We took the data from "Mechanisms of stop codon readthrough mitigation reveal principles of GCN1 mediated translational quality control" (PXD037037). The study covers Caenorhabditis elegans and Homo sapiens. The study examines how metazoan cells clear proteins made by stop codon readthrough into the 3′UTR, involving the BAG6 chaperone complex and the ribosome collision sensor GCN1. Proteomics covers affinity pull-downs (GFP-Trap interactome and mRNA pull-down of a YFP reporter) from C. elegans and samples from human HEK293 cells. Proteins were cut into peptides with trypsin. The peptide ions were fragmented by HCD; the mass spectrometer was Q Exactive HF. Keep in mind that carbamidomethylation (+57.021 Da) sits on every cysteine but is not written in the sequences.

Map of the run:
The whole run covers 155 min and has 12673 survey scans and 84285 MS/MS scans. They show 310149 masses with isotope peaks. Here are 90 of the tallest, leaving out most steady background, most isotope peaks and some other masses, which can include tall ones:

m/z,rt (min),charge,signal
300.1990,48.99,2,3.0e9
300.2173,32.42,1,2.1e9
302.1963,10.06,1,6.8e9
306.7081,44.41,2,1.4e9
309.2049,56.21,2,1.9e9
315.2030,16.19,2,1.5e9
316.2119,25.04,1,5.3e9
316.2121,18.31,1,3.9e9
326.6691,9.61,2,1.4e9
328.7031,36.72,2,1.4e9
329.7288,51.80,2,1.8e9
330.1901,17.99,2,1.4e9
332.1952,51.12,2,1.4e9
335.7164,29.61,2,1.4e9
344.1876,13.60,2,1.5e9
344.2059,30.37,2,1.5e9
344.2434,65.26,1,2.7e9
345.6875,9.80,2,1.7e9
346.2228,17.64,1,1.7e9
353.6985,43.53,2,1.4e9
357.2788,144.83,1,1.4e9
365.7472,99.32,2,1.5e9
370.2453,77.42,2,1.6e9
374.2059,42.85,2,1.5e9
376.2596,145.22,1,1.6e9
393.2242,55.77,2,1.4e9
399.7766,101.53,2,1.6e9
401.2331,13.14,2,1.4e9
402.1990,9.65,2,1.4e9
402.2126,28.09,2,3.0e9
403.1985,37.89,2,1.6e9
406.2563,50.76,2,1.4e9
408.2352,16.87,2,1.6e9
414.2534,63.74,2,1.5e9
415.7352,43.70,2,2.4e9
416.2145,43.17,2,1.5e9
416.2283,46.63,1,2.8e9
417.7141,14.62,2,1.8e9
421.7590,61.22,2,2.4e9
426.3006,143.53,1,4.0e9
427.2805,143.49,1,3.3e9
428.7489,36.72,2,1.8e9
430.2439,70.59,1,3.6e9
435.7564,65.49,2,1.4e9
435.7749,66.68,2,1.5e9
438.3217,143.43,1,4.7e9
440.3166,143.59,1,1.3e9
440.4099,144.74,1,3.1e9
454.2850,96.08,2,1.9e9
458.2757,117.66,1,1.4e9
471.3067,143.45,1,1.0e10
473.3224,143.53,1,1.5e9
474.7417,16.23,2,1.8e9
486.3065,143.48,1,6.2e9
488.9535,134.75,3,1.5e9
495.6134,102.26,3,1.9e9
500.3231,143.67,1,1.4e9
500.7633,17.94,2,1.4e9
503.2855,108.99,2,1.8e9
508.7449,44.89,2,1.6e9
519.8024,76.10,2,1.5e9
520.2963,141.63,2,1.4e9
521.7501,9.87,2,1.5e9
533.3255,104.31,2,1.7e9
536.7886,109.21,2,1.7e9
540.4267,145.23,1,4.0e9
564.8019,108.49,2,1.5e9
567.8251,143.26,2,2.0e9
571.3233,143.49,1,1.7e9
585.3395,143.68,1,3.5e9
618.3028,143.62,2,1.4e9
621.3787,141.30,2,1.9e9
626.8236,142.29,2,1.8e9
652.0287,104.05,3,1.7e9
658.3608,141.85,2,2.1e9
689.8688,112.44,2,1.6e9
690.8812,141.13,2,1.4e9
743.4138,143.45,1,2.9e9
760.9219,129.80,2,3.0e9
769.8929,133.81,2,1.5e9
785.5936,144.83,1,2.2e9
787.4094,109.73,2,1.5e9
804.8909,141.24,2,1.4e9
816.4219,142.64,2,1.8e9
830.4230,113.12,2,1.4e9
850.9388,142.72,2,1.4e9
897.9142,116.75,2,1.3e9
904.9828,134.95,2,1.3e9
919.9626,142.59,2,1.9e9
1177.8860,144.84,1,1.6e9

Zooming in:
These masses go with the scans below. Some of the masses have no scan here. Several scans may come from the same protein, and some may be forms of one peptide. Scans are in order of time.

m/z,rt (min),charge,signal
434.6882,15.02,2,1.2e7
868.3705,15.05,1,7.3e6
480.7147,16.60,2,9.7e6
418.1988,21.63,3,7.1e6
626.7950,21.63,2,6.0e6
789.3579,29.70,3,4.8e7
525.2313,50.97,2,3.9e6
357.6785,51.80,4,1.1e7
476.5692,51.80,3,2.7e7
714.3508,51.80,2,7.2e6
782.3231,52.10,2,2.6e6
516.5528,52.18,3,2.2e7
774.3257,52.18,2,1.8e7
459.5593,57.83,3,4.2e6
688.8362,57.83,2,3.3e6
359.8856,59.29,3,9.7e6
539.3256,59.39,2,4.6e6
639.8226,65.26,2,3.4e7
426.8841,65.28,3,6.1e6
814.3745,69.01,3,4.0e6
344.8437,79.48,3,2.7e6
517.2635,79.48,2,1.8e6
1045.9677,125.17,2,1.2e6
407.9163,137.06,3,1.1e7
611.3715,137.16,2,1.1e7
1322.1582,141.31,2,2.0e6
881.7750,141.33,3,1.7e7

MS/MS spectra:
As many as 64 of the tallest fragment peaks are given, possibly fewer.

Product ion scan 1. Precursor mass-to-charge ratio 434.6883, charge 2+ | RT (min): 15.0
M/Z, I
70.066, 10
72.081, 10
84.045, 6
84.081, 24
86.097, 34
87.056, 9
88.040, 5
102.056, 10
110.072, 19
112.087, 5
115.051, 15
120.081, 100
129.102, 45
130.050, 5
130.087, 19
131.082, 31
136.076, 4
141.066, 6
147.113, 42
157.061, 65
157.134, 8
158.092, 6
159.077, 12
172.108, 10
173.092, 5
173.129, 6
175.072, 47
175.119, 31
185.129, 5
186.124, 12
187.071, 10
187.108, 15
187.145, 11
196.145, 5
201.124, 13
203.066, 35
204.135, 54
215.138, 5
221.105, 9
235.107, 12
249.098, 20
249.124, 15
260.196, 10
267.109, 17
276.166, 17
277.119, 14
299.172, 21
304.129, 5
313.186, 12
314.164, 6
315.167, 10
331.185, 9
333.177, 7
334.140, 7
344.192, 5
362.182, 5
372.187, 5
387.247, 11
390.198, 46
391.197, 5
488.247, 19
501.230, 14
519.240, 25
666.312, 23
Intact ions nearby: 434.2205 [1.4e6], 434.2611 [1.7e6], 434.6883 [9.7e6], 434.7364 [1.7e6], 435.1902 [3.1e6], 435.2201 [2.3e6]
Top hit: SDFEGEGK, high
Peak assignments:
- y_1+, 147.11
- y_2+, 204.14
- y_3+, 333.18
- y_4+, 390.20
- y_5+, 519.24
- y_6+, 666.31
- b_2+, 203.07
- y_1-H2O+, 129.10
- y_1-NH3+, 130.09
- y_2-H2O+, 186.12
- y_2-NH3+, 187.11
- y_3-H2O+, 315.17
- y_4-H2O+, 372.19
- y_5-H2O+, 501.23
- a_2+, 175.07
- int FEG, 334.14
- E-H2O immonium, 84.05
- K-NH3 immonium, 84.08
- D immonium, 88.04
- E immonium, 102.06
- F immonium, 120.08

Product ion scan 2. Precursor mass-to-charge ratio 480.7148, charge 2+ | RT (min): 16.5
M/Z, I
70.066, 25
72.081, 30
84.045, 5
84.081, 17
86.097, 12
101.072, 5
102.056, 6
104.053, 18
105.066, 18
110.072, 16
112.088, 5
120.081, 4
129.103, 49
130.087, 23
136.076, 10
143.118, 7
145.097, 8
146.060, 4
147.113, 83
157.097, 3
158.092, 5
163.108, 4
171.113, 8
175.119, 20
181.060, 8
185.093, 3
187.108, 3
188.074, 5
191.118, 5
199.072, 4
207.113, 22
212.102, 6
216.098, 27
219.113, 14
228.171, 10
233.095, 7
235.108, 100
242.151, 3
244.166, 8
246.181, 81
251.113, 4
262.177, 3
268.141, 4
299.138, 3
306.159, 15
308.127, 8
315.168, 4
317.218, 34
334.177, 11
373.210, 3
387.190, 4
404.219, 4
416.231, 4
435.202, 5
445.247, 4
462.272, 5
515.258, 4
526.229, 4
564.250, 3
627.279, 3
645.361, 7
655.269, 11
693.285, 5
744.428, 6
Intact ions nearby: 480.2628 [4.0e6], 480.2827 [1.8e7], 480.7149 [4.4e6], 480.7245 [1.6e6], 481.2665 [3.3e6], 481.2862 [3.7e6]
Top hit: (pyro)-QREEEMR, fairly high
Peak assignments:
- y_1+, 175.12
- y_2+, 306.16
- y_3+, 435.20
- y_4+, 564.25
- y_5+, 693.29
- b_2+, 268.14
- b_4+, 526.23
- b_5+, 655.27
- y_1-NH3+, 158.09
- b_2-NH3+, 251.11
- a_1+, 84.05
- a_5+, 627.28
- Q immonium, 101.07
- E immonium, 102.06
- M immonium, 104.05
- R-NH3 immonium, 112.09

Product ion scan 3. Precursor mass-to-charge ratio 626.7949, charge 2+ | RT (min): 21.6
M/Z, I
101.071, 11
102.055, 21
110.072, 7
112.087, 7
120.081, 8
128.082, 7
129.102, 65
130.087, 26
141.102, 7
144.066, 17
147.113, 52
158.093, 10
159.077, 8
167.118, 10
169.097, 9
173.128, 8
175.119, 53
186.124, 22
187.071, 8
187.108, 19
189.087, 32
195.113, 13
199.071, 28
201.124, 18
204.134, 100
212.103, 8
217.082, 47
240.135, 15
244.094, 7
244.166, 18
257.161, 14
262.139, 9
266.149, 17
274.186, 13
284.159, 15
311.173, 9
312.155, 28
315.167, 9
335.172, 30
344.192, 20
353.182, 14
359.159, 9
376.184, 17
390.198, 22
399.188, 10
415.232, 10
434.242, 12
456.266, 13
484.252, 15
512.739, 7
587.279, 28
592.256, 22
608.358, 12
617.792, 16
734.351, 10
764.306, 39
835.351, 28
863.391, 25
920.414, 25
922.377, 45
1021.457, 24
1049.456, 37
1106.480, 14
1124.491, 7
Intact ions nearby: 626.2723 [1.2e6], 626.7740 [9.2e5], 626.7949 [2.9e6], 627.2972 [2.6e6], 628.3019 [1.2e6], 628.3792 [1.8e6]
Compared with scan 1, the neutral mass is about 384.21 Da heavier. The peaks in common include scan 1's y_1+, y_2+ and y_4+. Shifted by that mass: scan 1's b_2+ to 587.28 (b_5+ here).
Top hit: VERSDFEGEGK, high
Peak assignments:
- y_1+, 147.11
- y_2+, 204.13
- y_4+, 390.20
- y_9++, 512.74
- b_5+, 587.28
- b_6+, 734.35
- b_7+, 863.39
- b_8+, 920.41
- b_9+, 1049.46
- b_10+, 1106.48
- y_1-H2O+, 129.10
- y_1-NH3+, 130.09
- y_2-H2O+, 186.12
- y_2-NH3+, 187.11
- y_3-H2O+, 315.17
- y_7-NH3+, 764.31
- a_2+, 201.12
- a_9+, 1021.46
- precursor-H2O++, 617.79
- int GEG, 244.09
- E immonium, 102.06
- R-NH3 immonium, 112.09
- F immonium, 120.08

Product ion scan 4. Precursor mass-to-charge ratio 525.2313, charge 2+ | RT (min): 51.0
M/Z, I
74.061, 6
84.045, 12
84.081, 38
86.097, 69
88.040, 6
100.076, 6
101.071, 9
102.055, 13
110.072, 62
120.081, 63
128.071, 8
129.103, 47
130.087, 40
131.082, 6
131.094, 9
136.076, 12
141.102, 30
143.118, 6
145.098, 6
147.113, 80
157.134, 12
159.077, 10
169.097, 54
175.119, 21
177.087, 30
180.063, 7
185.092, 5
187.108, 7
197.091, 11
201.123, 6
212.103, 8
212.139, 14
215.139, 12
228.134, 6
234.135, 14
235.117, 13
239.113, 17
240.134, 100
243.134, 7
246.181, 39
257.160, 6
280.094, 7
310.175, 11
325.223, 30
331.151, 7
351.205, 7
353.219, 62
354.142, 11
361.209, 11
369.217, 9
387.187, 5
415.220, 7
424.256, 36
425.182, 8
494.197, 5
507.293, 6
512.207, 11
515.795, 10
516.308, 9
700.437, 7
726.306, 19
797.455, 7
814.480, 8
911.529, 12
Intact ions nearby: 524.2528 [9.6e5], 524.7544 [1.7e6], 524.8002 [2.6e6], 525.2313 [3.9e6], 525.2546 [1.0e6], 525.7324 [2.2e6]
Top hit: THDASVDFSA, fairly high
Peak assignments:
- y_2+, 177.09
- b_2+, 239.11
- b_3+, 354.14
- b_4+, 425.18
- b_5+, 512.21
- b_7+, 726.31
- y_2-H2O+, 159.08
- b_5-H2O+, 494.20
- a_1+, 74.06
- D immonium, 88.04
- H immonium, 110.07
- F immonium, 120.08

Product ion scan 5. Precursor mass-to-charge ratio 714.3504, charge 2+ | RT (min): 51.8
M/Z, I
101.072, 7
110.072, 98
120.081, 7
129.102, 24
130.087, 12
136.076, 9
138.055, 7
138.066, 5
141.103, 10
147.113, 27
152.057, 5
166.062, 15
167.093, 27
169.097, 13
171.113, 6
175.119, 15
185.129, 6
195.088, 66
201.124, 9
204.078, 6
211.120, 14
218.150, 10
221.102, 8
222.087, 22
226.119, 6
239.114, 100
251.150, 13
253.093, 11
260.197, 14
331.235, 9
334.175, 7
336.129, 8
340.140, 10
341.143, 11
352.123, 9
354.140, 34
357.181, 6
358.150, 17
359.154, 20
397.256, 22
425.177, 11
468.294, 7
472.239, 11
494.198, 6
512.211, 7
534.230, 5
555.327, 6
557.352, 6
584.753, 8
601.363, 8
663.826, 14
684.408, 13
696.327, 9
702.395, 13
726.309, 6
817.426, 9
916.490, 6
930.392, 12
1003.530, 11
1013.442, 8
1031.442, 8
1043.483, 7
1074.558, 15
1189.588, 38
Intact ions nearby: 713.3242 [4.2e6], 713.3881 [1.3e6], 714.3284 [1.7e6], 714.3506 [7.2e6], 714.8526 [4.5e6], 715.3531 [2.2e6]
Compared with scan 4, the neutral mass is about 378.24 Da heavier. The peaks in common include that scan's b_2+, b_3+, b_4+, b_5+ and b_7+. Shifted by that mass: that scan's y_2+ to 555.33 (y_5+ here).
Top hit: THDASVDFSAHLK, high
Peak assignments:
- y_1+, 147.11
- y_2+, 260.20
- y_3+, 397.26
- y_4+, 468.29
- y_5+, 555.33
- y_6+, 702.40
- y_7+, 817.43
- y_8+, 916.49
- y_9+, 1003.53
- y_10+, 1074.56
- y_11+, 1189.59
- y_12++, 663.83
- b_2+, 239.11
- b_3+, 354.14
- b_4+, 425.18
- b_5+, 512.21
- b_7+, 726.31
- b_10+, 1031.44
- b_11++, 584.75
- y_1-H2O+, 129.10
- y_1-NH3+, 130.09
- b_2-H2O+, 221.10
- b_3-H2O+, 336.13
- b_5-H2O+, 494.20
- b_10-H2O+, 1013.44
- a_2+, 211.12
- int HL, 251.15
- int HD, 253.09
- H immonium, 110.07
- F immonium, 120.08

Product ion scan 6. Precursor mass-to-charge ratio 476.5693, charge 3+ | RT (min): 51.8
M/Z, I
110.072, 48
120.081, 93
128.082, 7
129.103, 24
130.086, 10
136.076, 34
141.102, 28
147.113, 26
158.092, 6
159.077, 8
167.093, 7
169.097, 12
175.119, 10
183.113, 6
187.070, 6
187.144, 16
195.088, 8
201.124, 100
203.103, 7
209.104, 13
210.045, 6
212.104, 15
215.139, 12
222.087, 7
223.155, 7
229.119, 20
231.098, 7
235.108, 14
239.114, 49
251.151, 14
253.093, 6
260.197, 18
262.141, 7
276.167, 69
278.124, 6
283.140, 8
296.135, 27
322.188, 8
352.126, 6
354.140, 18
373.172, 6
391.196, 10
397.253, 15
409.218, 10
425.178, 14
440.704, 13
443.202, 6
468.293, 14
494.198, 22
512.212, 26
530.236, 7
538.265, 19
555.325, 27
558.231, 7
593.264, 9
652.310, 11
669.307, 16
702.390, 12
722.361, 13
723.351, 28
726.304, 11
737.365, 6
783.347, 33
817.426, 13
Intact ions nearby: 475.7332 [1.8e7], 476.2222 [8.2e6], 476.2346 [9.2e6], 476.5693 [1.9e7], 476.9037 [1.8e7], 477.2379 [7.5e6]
Same neutral mass as scan 5, at another charge and at about the same time. The peaks in common include that scan's b_7+, y_1+, y_2+, y_3+, y_4+, y_5+, y_6+ and y_7+.
Top hit: THDASVDFSAHLK, high
Peak assignments:
- y_1+, 147.11
- y_2+, 260.20
- y_3+, 397.25
- y_4+, 468.29
- y_5+, 555.33
- y_6+, 702.39
- y_7+, 817.43
- y_7++, 409.22
- b_2+, 239.11
- b_3+, 354.14
- b_4+, 425.18
- b_5+, 512.21
- b_7+, 726.30
- y_1-H2O+, 129.10
- y_1-NH3+, 130.09
- b_5-H2O+, 494.20
- b_6-H2O+, 593.26
- int SAH-H2O, 278.12
- int SAH, 296.14
- int AHL, 322.19
- int DASV, 373.17
- int FSAH, 443.20
- H immonium, 110.07
- F immonium, 120.08

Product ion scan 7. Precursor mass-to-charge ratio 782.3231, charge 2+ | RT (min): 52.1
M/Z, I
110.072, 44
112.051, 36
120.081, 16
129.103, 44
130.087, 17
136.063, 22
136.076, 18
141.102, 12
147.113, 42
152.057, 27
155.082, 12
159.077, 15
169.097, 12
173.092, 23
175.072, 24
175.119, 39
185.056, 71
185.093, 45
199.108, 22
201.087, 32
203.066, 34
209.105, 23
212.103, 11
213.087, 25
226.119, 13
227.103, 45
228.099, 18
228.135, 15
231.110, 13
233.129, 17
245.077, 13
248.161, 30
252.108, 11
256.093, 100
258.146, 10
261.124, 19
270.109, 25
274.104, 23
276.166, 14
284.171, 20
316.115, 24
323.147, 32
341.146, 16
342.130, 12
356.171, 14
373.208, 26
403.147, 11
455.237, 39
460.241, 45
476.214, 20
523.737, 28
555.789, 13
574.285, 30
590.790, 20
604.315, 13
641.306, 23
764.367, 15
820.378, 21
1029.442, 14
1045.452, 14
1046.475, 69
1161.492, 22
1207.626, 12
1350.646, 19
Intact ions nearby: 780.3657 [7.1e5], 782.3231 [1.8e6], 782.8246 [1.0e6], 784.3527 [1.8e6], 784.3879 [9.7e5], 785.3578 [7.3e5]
Top hit: DSAEDPEYW(ox)GNHK, low / DSAEDP(ox)EYWGNHK, very low
Peak assignments (top candidate):
- y_1+, 147.11
- y_2+, 284.17
- y_4+, 455.24
- y_6+, 820.38
- y_8+, 1046.48
- y_8++, 523.74
- y_9+, 1161.49
- b_2+, 203.07
- b_3+, 274.10
- b_4+, 403.15
- y_1-H2O+, 129.10
- y_1-NH3+, 130.09
- y_8-NH3+, 1029.44
- b_2-H2O+, 185.06
- b_3-H2O+, 256.09
- a_2+, 175.07
- int AED, 316.12
- int EDP, 342.13
- H immonium, 110.07
- Y immonium, 136.08

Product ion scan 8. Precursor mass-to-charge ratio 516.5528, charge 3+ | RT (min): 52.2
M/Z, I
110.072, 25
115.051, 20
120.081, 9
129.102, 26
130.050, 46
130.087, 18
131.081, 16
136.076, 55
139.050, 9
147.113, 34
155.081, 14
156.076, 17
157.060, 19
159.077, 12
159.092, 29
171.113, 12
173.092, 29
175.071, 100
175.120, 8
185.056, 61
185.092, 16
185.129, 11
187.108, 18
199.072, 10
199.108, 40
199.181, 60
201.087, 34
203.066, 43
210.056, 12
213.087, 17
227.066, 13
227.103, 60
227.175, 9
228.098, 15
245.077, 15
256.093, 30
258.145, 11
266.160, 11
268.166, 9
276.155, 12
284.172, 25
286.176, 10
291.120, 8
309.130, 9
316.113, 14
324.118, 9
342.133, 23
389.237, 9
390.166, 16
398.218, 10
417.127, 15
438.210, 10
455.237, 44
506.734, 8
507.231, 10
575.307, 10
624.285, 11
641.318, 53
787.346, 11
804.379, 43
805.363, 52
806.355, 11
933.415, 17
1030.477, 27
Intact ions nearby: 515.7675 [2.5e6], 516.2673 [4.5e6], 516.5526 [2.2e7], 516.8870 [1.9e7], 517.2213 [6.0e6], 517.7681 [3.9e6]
Top hit: DSAEDPEYWGNHK, high
Peak assignments:
- y_1+, 147.11
- y_2+, 284.17
- y_3+, 398.22
- y_4+, 455.24
- y_5+, 641.32
- y_6+, 804.38
- y_7+, 933.42
- y_8+, 1030.48
- b_2+, 203.07
- y_1-H2O+, 129.10
- y_1-NH3+, 130.09
- y_2-H2O+, 266.16
- y_4-NH3+, 438.21
- y_5-NH3+, 624.29
- y_6-NH3+, 787.35
- y_8-H2O++, 506.73
- y_8-NH3++, 507.23
- b_2-H2O+, 185.06
- b_3-H2O+, 256.09
- a_2+, 175.07
- int SA-CO, 131.08
- int SA, 159.08
- int AE-CO, 173.09
- int DP-CO, 185.09
- int PE-CO, 199.11
- int AE, 201.09
- int DP, 213.09
- int ED-H2O, 227.07
- int PE, 227.10
- int ED, 245.08
- int GNH, 309.13
- int AED, 316.11
- int EDP-H2O, 324.12
- int EDP, 342.13
- int PEY, 390.17
- H immonium, 110.07
- Y immonium, 136.08
- W immonium, 159.09

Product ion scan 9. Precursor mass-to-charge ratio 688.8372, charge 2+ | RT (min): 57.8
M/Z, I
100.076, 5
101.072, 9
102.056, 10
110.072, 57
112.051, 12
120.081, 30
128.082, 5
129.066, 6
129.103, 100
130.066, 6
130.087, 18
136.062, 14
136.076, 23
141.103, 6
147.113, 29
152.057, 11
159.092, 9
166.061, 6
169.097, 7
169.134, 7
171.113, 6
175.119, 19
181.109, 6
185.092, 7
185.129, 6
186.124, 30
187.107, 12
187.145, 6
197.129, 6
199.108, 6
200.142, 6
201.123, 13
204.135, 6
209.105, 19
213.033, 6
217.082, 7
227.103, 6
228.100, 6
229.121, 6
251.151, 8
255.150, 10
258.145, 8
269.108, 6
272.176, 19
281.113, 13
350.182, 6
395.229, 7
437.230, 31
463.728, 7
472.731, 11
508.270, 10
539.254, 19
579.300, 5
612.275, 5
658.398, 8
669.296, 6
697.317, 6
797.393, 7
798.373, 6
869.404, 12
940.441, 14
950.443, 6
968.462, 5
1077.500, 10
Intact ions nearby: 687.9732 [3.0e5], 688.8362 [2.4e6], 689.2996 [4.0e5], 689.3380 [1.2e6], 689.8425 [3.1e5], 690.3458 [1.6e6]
Top hit: WLHAATSGSGKFD, high
Peak assignments:
- y_2+, 281.11
- y_7+, 697.32
- y_8+, 798.37
- y_9+, 869.40
- y_10+, 940.44
- y_11+, 1077.50
- y_11++, 539.25
- b_3+, 437.23
- b_4+, 508.27
- b_5+, 579.30
- b_10+, 968.46
- b_10-H2O+, 950.44
- a_2+, 272.18
- H immonium, 110.07
- F immonium, 120.08
- W immonium, 159.09

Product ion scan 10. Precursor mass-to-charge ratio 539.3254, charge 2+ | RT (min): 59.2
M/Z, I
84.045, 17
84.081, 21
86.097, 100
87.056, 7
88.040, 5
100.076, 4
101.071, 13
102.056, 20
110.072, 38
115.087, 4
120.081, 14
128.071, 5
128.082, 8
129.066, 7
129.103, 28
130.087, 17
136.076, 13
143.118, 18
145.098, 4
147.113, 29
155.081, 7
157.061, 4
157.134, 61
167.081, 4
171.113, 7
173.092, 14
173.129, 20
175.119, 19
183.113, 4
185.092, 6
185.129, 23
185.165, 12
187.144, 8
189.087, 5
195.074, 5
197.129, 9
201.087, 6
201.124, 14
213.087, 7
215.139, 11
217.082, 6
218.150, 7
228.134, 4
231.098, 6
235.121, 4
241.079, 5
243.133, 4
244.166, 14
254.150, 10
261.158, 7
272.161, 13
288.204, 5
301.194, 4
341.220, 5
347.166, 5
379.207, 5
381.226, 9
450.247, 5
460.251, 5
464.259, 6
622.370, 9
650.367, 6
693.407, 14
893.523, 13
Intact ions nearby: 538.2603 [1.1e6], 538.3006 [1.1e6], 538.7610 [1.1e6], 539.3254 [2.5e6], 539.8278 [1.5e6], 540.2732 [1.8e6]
Top hit: AISLALQHPK, high
Peak assignments:
- y_1+, 147.11
- y_2+, 244.17
- y_3+, 381.23
- y_5+, 622.37
- y_6+, 693.41
- y_8+, 893.52
- b_2+, 185.13
- b_3+, 272.16
- y_1-H2O+, 129.10
- y_1-NH3+, 130.09
- b_3-H2O+, 254.15
- a_2+, 157.13
- int IS-CO, 173.13
- int IS-H2O, 183.11
- int IS, 201.12
- int HP, 235.12
- int LQH, 379.21
- int ALQH, 450.25
- Q-NH3 immonium, 84.05
- K-NH3 immonium, 84.08
- L/I immonium, 86.10
- Q immonium, 101.07
- H immonium, 110.07

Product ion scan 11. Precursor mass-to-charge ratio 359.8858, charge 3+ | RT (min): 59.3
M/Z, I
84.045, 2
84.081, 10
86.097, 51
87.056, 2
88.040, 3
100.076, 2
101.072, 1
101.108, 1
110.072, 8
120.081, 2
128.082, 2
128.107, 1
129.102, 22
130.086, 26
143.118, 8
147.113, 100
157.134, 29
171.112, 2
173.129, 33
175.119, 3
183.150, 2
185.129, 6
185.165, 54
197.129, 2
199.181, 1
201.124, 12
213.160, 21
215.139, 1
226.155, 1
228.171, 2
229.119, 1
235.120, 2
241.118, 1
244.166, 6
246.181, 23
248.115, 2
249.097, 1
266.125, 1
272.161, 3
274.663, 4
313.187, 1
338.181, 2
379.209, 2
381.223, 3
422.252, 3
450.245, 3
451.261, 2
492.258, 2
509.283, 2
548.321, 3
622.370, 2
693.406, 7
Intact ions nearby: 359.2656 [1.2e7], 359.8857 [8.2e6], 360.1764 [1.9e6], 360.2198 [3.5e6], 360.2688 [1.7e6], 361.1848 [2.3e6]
The same neutral mass as scan 10, at another charge and at about the same time. Shared peaks include that scan's b_2+, b_3+, y_1+, y_2+, y_3+, y_5+ and y_6+.
Top hit: AISLALQHPK, high
Peak assignments:
- y_1+, 147.11
- y_2+, 244.17
- y_3+, 381.22
- y_4+, 509.28
- y_5+, 622.37
- y_6+, 693.41
- b_2+, 185.13
- b_3+, 272.16
- y_1-H2O+, 129.10
- y_1-NH3+, 130.09
- y_2-H2O+, 226.16
- y_4-NH3+, 492.26
- a_2+, 157.13
- int IS-CO, 173.13
- int IS, 201.12
- int HP, 235.12
- int QH, 266.13
- int ALQ, 313.19
- int LQH, 379.21
- int ALQH, 450.25
- Q-NH3 immonium, 84.05
- K-NH3 immonium, 84.08
- L/I immonium, 86.10
- Q immonium, 101.07
- K immonium, 101.11
- H immonium, 110.07

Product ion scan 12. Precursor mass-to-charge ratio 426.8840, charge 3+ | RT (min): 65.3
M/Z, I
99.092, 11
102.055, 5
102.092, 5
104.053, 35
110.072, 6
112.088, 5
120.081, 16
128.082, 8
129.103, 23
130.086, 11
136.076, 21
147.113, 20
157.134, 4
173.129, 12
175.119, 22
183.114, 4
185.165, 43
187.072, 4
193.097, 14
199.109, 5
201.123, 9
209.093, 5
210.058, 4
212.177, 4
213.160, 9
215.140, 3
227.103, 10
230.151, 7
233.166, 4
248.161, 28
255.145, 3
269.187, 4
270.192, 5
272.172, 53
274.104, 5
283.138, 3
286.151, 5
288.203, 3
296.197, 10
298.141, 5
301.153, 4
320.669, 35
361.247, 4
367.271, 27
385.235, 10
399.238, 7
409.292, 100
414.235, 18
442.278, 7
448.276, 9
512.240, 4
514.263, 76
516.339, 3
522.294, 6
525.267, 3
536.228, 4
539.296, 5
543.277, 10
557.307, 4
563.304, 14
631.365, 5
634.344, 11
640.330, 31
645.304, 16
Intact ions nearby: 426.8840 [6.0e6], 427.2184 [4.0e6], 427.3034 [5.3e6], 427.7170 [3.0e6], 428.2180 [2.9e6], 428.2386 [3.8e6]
Top hit: RLEDMADSITK, high
Peak assignments:
- y_1+, 147.11
- y_2+, 248.16
- y_3+, 361.25
- y_4+, 448.28
- y_5+, 563.30
- y_6+, 634.34
- b_2+, 270.19
- b_3+, 399.24
- b_4+, 514.26
- b_5+, 645.30
- y_1-H2O+, 129.10
- y_1-NH3+, 130.09
- y_2-H2O+, 230.15
- int ADS, 274.10
- E immonium, 102.06
- M immonium, 104.05
- R-NH3 immonium, 112.09

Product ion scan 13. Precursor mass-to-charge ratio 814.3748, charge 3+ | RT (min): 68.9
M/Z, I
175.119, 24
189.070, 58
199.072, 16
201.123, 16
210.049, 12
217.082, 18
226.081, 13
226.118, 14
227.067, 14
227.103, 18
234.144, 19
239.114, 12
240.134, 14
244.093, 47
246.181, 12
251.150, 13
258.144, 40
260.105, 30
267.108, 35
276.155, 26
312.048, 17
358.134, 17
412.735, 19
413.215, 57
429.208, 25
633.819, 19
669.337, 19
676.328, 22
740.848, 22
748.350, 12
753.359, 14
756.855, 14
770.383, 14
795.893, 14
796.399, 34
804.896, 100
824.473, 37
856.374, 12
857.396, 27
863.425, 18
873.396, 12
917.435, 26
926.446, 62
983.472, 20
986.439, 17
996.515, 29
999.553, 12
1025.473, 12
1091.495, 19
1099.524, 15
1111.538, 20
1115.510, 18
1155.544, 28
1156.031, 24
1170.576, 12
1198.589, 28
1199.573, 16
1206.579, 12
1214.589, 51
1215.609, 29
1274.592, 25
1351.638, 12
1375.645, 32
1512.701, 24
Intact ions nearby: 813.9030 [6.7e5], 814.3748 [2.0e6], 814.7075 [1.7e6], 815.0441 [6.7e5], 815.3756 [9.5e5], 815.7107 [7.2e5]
Top hit: MGASENPELHTYDGDYRGTISK, high
Peak assignments:
- y_2+, 234.14
- y_7+, 824.47
- y_7++, 412.74
- y_9+, 996.52
- y_10+, 1111.54
- y_11+, 1274.59
- y_12+, 1375.65
- y_13+, 1512.70
- y_13++, 756.86
- y_16++, 926.45
- y_17++, 983.47
- y_19++, 1091.50
- y_21++, 1155.54
- b_2+, 189.07
- b_3+, 260.11
- y_13-NH3++, 748.35
- y_14-NH3++, 804.90
- y_16-H2O++, 917.44

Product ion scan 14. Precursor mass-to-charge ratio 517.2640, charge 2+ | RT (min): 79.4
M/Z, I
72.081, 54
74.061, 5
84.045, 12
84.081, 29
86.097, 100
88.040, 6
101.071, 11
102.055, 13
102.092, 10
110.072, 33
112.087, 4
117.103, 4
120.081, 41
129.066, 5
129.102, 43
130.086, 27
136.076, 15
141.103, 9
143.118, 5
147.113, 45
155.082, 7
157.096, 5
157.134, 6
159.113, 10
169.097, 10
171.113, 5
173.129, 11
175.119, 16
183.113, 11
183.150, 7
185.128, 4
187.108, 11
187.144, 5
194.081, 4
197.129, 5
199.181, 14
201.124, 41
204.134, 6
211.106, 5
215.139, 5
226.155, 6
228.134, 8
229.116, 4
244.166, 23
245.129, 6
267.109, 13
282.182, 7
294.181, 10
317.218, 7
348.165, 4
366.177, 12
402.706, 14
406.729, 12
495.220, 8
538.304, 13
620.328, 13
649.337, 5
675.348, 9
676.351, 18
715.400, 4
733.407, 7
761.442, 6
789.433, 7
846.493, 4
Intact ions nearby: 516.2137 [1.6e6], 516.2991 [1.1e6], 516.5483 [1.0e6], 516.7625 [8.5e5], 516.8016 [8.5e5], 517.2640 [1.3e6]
Top hit: DIHEPFFK at M+1, fairly high
Peak assignments:
- y_1+, 147.11
- y_2+, 294.18
- y_4+, 538.30
- y_6++, 402.71
- b_2+, 229.12
- b_3+, 366.18
- b_4+, 495.22
- y_1-H2O+, 129.10
- y_1-NH3+, 130.09
- y_5-H2O+, 649.34
- b_2-H2O+, 211.11
- b_3-H2O+, 348.17
- a_1+, 88.04
- a_2+, 201.12
- int PF, 245.13
- int HE, 267.11
- E-H2O immonium, 84.05
- K-NH3 immonium, 84.08
- L/I immonium, 86.10
- E immonium, 102.06
- H immonium, 110.07
- F immonium, 120.08

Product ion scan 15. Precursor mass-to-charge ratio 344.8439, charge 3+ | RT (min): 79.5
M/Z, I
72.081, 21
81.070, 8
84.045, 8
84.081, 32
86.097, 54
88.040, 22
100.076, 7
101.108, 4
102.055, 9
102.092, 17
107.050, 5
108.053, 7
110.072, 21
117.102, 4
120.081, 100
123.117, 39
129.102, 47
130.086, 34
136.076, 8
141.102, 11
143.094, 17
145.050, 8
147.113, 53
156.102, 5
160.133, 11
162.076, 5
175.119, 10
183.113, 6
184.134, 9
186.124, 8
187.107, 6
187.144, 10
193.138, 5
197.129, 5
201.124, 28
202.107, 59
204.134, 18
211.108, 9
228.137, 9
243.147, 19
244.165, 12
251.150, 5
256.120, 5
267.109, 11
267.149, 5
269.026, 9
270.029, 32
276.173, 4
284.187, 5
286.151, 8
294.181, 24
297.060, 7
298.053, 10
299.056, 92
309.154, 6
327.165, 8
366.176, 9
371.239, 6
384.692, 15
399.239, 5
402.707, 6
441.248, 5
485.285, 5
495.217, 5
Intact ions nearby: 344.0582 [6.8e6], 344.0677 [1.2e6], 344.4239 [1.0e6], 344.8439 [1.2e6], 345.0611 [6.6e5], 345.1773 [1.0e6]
Top hit: DIHEPFFK, high
Peak assignments:
- y_1+, 147.11
- y_2+, 294.18
- y_3+, 441.25
- y_6++, 402.71
- b_3+, 366.18
- b_4+, 495.22
- y_1-H2O+, 129.10
- y_1-NH3+, 130.09
- y_2-H2O+, 276.17
- b_2-H2O+, 211.11
- a_1+, 88.04
- a_2+, 201.12
- E-H2O immonium, 84.05
- K-NH3 immonium, 84.08
- L/I immonium, 86.10
- K immonium, 101.11
- E immonium, 102.06
- H immonium, 110.07
- F immonium, 120.08

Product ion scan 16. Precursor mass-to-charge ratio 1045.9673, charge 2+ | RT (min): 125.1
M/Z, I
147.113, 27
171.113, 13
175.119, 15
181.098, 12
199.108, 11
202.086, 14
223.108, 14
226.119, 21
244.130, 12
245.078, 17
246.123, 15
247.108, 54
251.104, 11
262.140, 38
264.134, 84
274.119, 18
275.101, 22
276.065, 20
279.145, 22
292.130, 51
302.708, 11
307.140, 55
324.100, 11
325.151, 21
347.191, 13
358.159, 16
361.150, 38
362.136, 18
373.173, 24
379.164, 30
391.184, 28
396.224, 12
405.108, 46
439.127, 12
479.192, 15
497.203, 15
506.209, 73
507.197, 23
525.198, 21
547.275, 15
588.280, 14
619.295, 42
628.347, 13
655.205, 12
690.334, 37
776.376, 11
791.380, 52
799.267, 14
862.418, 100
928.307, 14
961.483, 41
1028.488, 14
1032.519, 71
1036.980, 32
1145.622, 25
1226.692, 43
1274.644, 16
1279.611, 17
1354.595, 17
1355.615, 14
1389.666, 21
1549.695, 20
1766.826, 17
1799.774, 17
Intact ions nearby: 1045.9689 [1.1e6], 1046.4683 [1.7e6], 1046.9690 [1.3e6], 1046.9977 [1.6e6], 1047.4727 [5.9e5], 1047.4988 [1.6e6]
Top hit: QYSYCDEIAVATAIDEDK, high
Peak assignments:
- y_1+, 147.11
- y_2+, 262.14
- y_3+, 391.18
- y_4+, 506.21
- y_5+, 619.30
- y_6+, 690.33
- y_7+, 791.38
- y_8+, 862.42
- y_9+, 961.48
- y_10+, 1032.52
- y_11+, 1145.62
- y_12+, 1274.64
- y_13+, 1389.67
- y_14+, 1549.70
- y_16+, 1799.77
- b_2+, 292.13
- b_3+, 379.16
- y_2-H2O+, 244.13
- y_3-H2O+, 373.17
- b_2-H2O+, 274.12
- b_2-NH3+, 275.10
- b_3-H2O+, 361.15
- b_3-NH3+, 362.14
- b_4-NH3+, 525.20
- b_6-H2O+, 799.27
- b_7-H2O+, 928.31
- a_2+, 264.13
- int AV, 171.11
- int YS-CO, 223.11
- int DE, 245.08
- int YS, 251.10
- int CD, 276.07
- int YC, 324.10
- int DEI, 358.16
- int CDE, 405.11
- int YCD, 439.13

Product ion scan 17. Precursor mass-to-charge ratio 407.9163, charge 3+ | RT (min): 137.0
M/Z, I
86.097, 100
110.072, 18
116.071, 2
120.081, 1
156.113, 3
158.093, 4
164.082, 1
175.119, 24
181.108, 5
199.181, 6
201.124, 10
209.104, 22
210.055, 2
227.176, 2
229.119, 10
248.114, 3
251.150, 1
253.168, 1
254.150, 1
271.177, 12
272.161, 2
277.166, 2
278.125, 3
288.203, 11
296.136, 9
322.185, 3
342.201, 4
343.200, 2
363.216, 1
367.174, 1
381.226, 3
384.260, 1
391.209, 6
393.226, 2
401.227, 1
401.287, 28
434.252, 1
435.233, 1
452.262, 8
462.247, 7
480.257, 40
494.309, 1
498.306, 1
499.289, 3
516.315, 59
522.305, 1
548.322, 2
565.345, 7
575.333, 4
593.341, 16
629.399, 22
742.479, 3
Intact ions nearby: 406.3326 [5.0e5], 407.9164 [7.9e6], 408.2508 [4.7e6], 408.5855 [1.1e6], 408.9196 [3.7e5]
Top hit: HASLALIDILR, high
Peak assignments:
- y_1+, 175.12
- y_2+, 288.20
- y_3+, 401.29
- y_4+, 516.32
- y_5+, 629.40
- y_6+, 742.48
- b_2+, 209.10
- b_3+, 296.14
- b_5+, 480.26
- b_6+, 593.34
- y_1-NH3+, 158.09
- y_2-NH3+, 271.18
- y_3-NH3+, 384.26
- y_4-H2O+, 498.31
- y_4-NH3+, 499.29
- b_3-H2O+, 278.13
- b_4-H2O+, 391.21
- b_5-H2O+, 462.25
- b_6-H2O+, 575.33
- a_2+, 181.11
- a_5+, 452.26
- a_6+, 565.35
- int LI-CO, 199.18
- int SL, 201.12
- int LI, 227.18
- int ID, 229.12
- int ASL-H2O, 254.15
- int ASL, 272.16
- int LID, 342.20
- int ASLA, 343.20
- L/I immonium, 86.10
- H immonium, 110.07

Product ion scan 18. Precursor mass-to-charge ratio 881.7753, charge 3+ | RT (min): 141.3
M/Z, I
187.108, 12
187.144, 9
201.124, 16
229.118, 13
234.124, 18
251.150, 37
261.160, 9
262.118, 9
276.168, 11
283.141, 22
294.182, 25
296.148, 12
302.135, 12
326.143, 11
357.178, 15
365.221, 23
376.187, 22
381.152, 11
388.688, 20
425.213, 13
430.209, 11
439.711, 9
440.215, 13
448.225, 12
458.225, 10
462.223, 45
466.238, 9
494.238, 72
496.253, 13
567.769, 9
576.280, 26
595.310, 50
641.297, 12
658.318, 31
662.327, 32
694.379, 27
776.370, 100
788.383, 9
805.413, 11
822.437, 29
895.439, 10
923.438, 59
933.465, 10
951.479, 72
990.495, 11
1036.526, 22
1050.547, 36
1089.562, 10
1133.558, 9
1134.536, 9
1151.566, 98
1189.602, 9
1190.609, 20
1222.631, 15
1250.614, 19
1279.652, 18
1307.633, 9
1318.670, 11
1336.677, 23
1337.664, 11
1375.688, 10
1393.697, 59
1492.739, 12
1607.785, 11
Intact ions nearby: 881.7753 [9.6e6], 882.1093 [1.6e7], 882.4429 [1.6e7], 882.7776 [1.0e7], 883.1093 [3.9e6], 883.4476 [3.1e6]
Top hit: LHGGEPANFLDVGGGATVEQVTEAFK, high
Peak assignments:
- y_2+, 294.18
- y_3+, 365.22
- y_5+, 595.31
- y_6+, 694.38
- y_7+, 822.44
- y_8+, 951.48
- y_9+, 1050.55
- y_11+, 1222.63
- y_12+, 1279.65
- y_13+, 1336.68
- y_14+, 1393.70
- y_16+, 1607.79
- b_2+, 251.15
- b_5+, 494.24
- b_6++, 296.15
- b_7+, 662.33
- b_8+, 776.37
- b_8++, 388.69
- b_9+, 923.44
- b_9++, 462.22
- b_10+, 1036.53
- b_11++, 576.28
- b_12+, 1250.61
- b_13+, 1307.63
- y_7-NH3+, 805.41
- y_8-H2O+, 933.47
- y_13-H2O+, 1318.67
- y_14-H2O+, 1375.69
- b_11-NH3++, 567.77
- b_17-H2O++, 788.38
- a_5+, 466.24
- a_9+, 895.44
- int TV, 201.12
- int LD, 229.12
- int NF-CO, 234.12
- int FL, 261.16
- int NF, 262.12
- int PAN, 283.14
- int TEA, 302.14
- int VEQ, 357.18
- int FLD, 376.19
- int HGGE, 381.15
- int PANF, 430.21
- int TVEQ, 458.23
- int PANFLD, 658.32

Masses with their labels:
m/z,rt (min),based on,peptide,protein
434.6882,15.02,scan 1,SDFEGEGK,Y43F8C.13
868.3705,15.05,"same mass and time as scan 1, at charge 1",SDFEGEGK,Y43F8C.13
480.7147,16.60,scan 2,(pyro)-QREEEMR,tmed-10
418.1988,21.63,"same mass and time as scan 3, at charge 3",VERSDFEGEGK,Y43F8C.13
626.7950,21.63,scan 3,VERSDFEGEGK,Y43F8C.13
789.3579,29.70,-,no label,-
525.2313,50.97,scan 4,THDASVDFSA,Y43F8C.13
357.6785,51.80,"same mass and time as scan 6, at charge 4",THDASVDFSAHLK,Y43F8C.13
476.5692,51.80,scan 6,THDASVDFSAHLK,Y43F8C.13
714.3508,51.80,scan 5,THDASVDFSAHLK,Y43F8C.13
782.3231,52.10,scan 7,DSAEDPEYW(ox)GNHK (uncertain),"ndub-2, if the peptide is right"
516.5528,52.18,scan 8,DSAEDPEYWGNHK,ndub-2
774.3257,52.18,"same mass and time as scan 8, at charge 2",DSAEDPEYWGNHK,ndub-2
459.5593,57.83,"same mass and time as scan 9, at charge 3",WLHAATSGSGKFD,Y43F8C.13
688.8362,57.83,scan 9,WLHAATSGSGKFD,Y43F8C.13
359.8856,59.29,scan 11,AISLALQHPK,Y43F8C.13
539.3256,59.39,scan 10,AISLALQHPK,Y43F8C.13
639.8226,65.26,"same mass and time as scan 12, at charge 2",RLEDMADSITK,tmed-10
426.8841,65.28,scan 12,RLEDMADSITK,tmed-10
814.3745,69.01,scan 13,MGASENPELHTYDGDYRGTISK,ndub-2
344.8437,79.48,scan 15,DIHEPFFK,itr-1
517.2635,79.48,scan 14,DIHEPFFK at M+1,itr-1
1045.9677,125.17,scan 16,QYSYCDEIAVATAIDEDK,Y43F8C.13
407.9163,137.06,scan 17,HASLALIDILR,Y43F8C.13
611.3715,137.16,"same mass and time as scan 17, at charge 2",HASLALIDILR,Y43F8C.13
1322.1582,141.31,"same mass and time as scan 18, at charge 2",LHGGEPANFLDVGGGATVEQVTEAFK,suca-1
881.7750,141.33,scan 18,LHGGEPANFLDVGGGATVEQVTEAFK,suca-1

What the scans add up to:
- Scans 1, 3, 4, 5, 6, 9, 10, 11, 16 and 17: 8 peptides of Nucleoside hydrolase (Y43F8C.13, Q9XWN7). These scans cover residues 21-30, 102-123, 211-223, 249-266 and 326-338 of its 338 residues.
- Scans 2 and 12: 2 peptides of GOLD domain-containing protein (tmed-10, Q20546). These scans cover residues 138-148 and 155-161 of its 204 residues.
- Scans 8 and 13: 2 peptides of Probable NADH dehydrogenase [ubiquinone] 1 beta subcomplex subunit 2, mitochondrial (ndub-2, Q20412). These scans cover residues 51-72 and 141-153 of its 160 residues. Scan 7 may belong here too.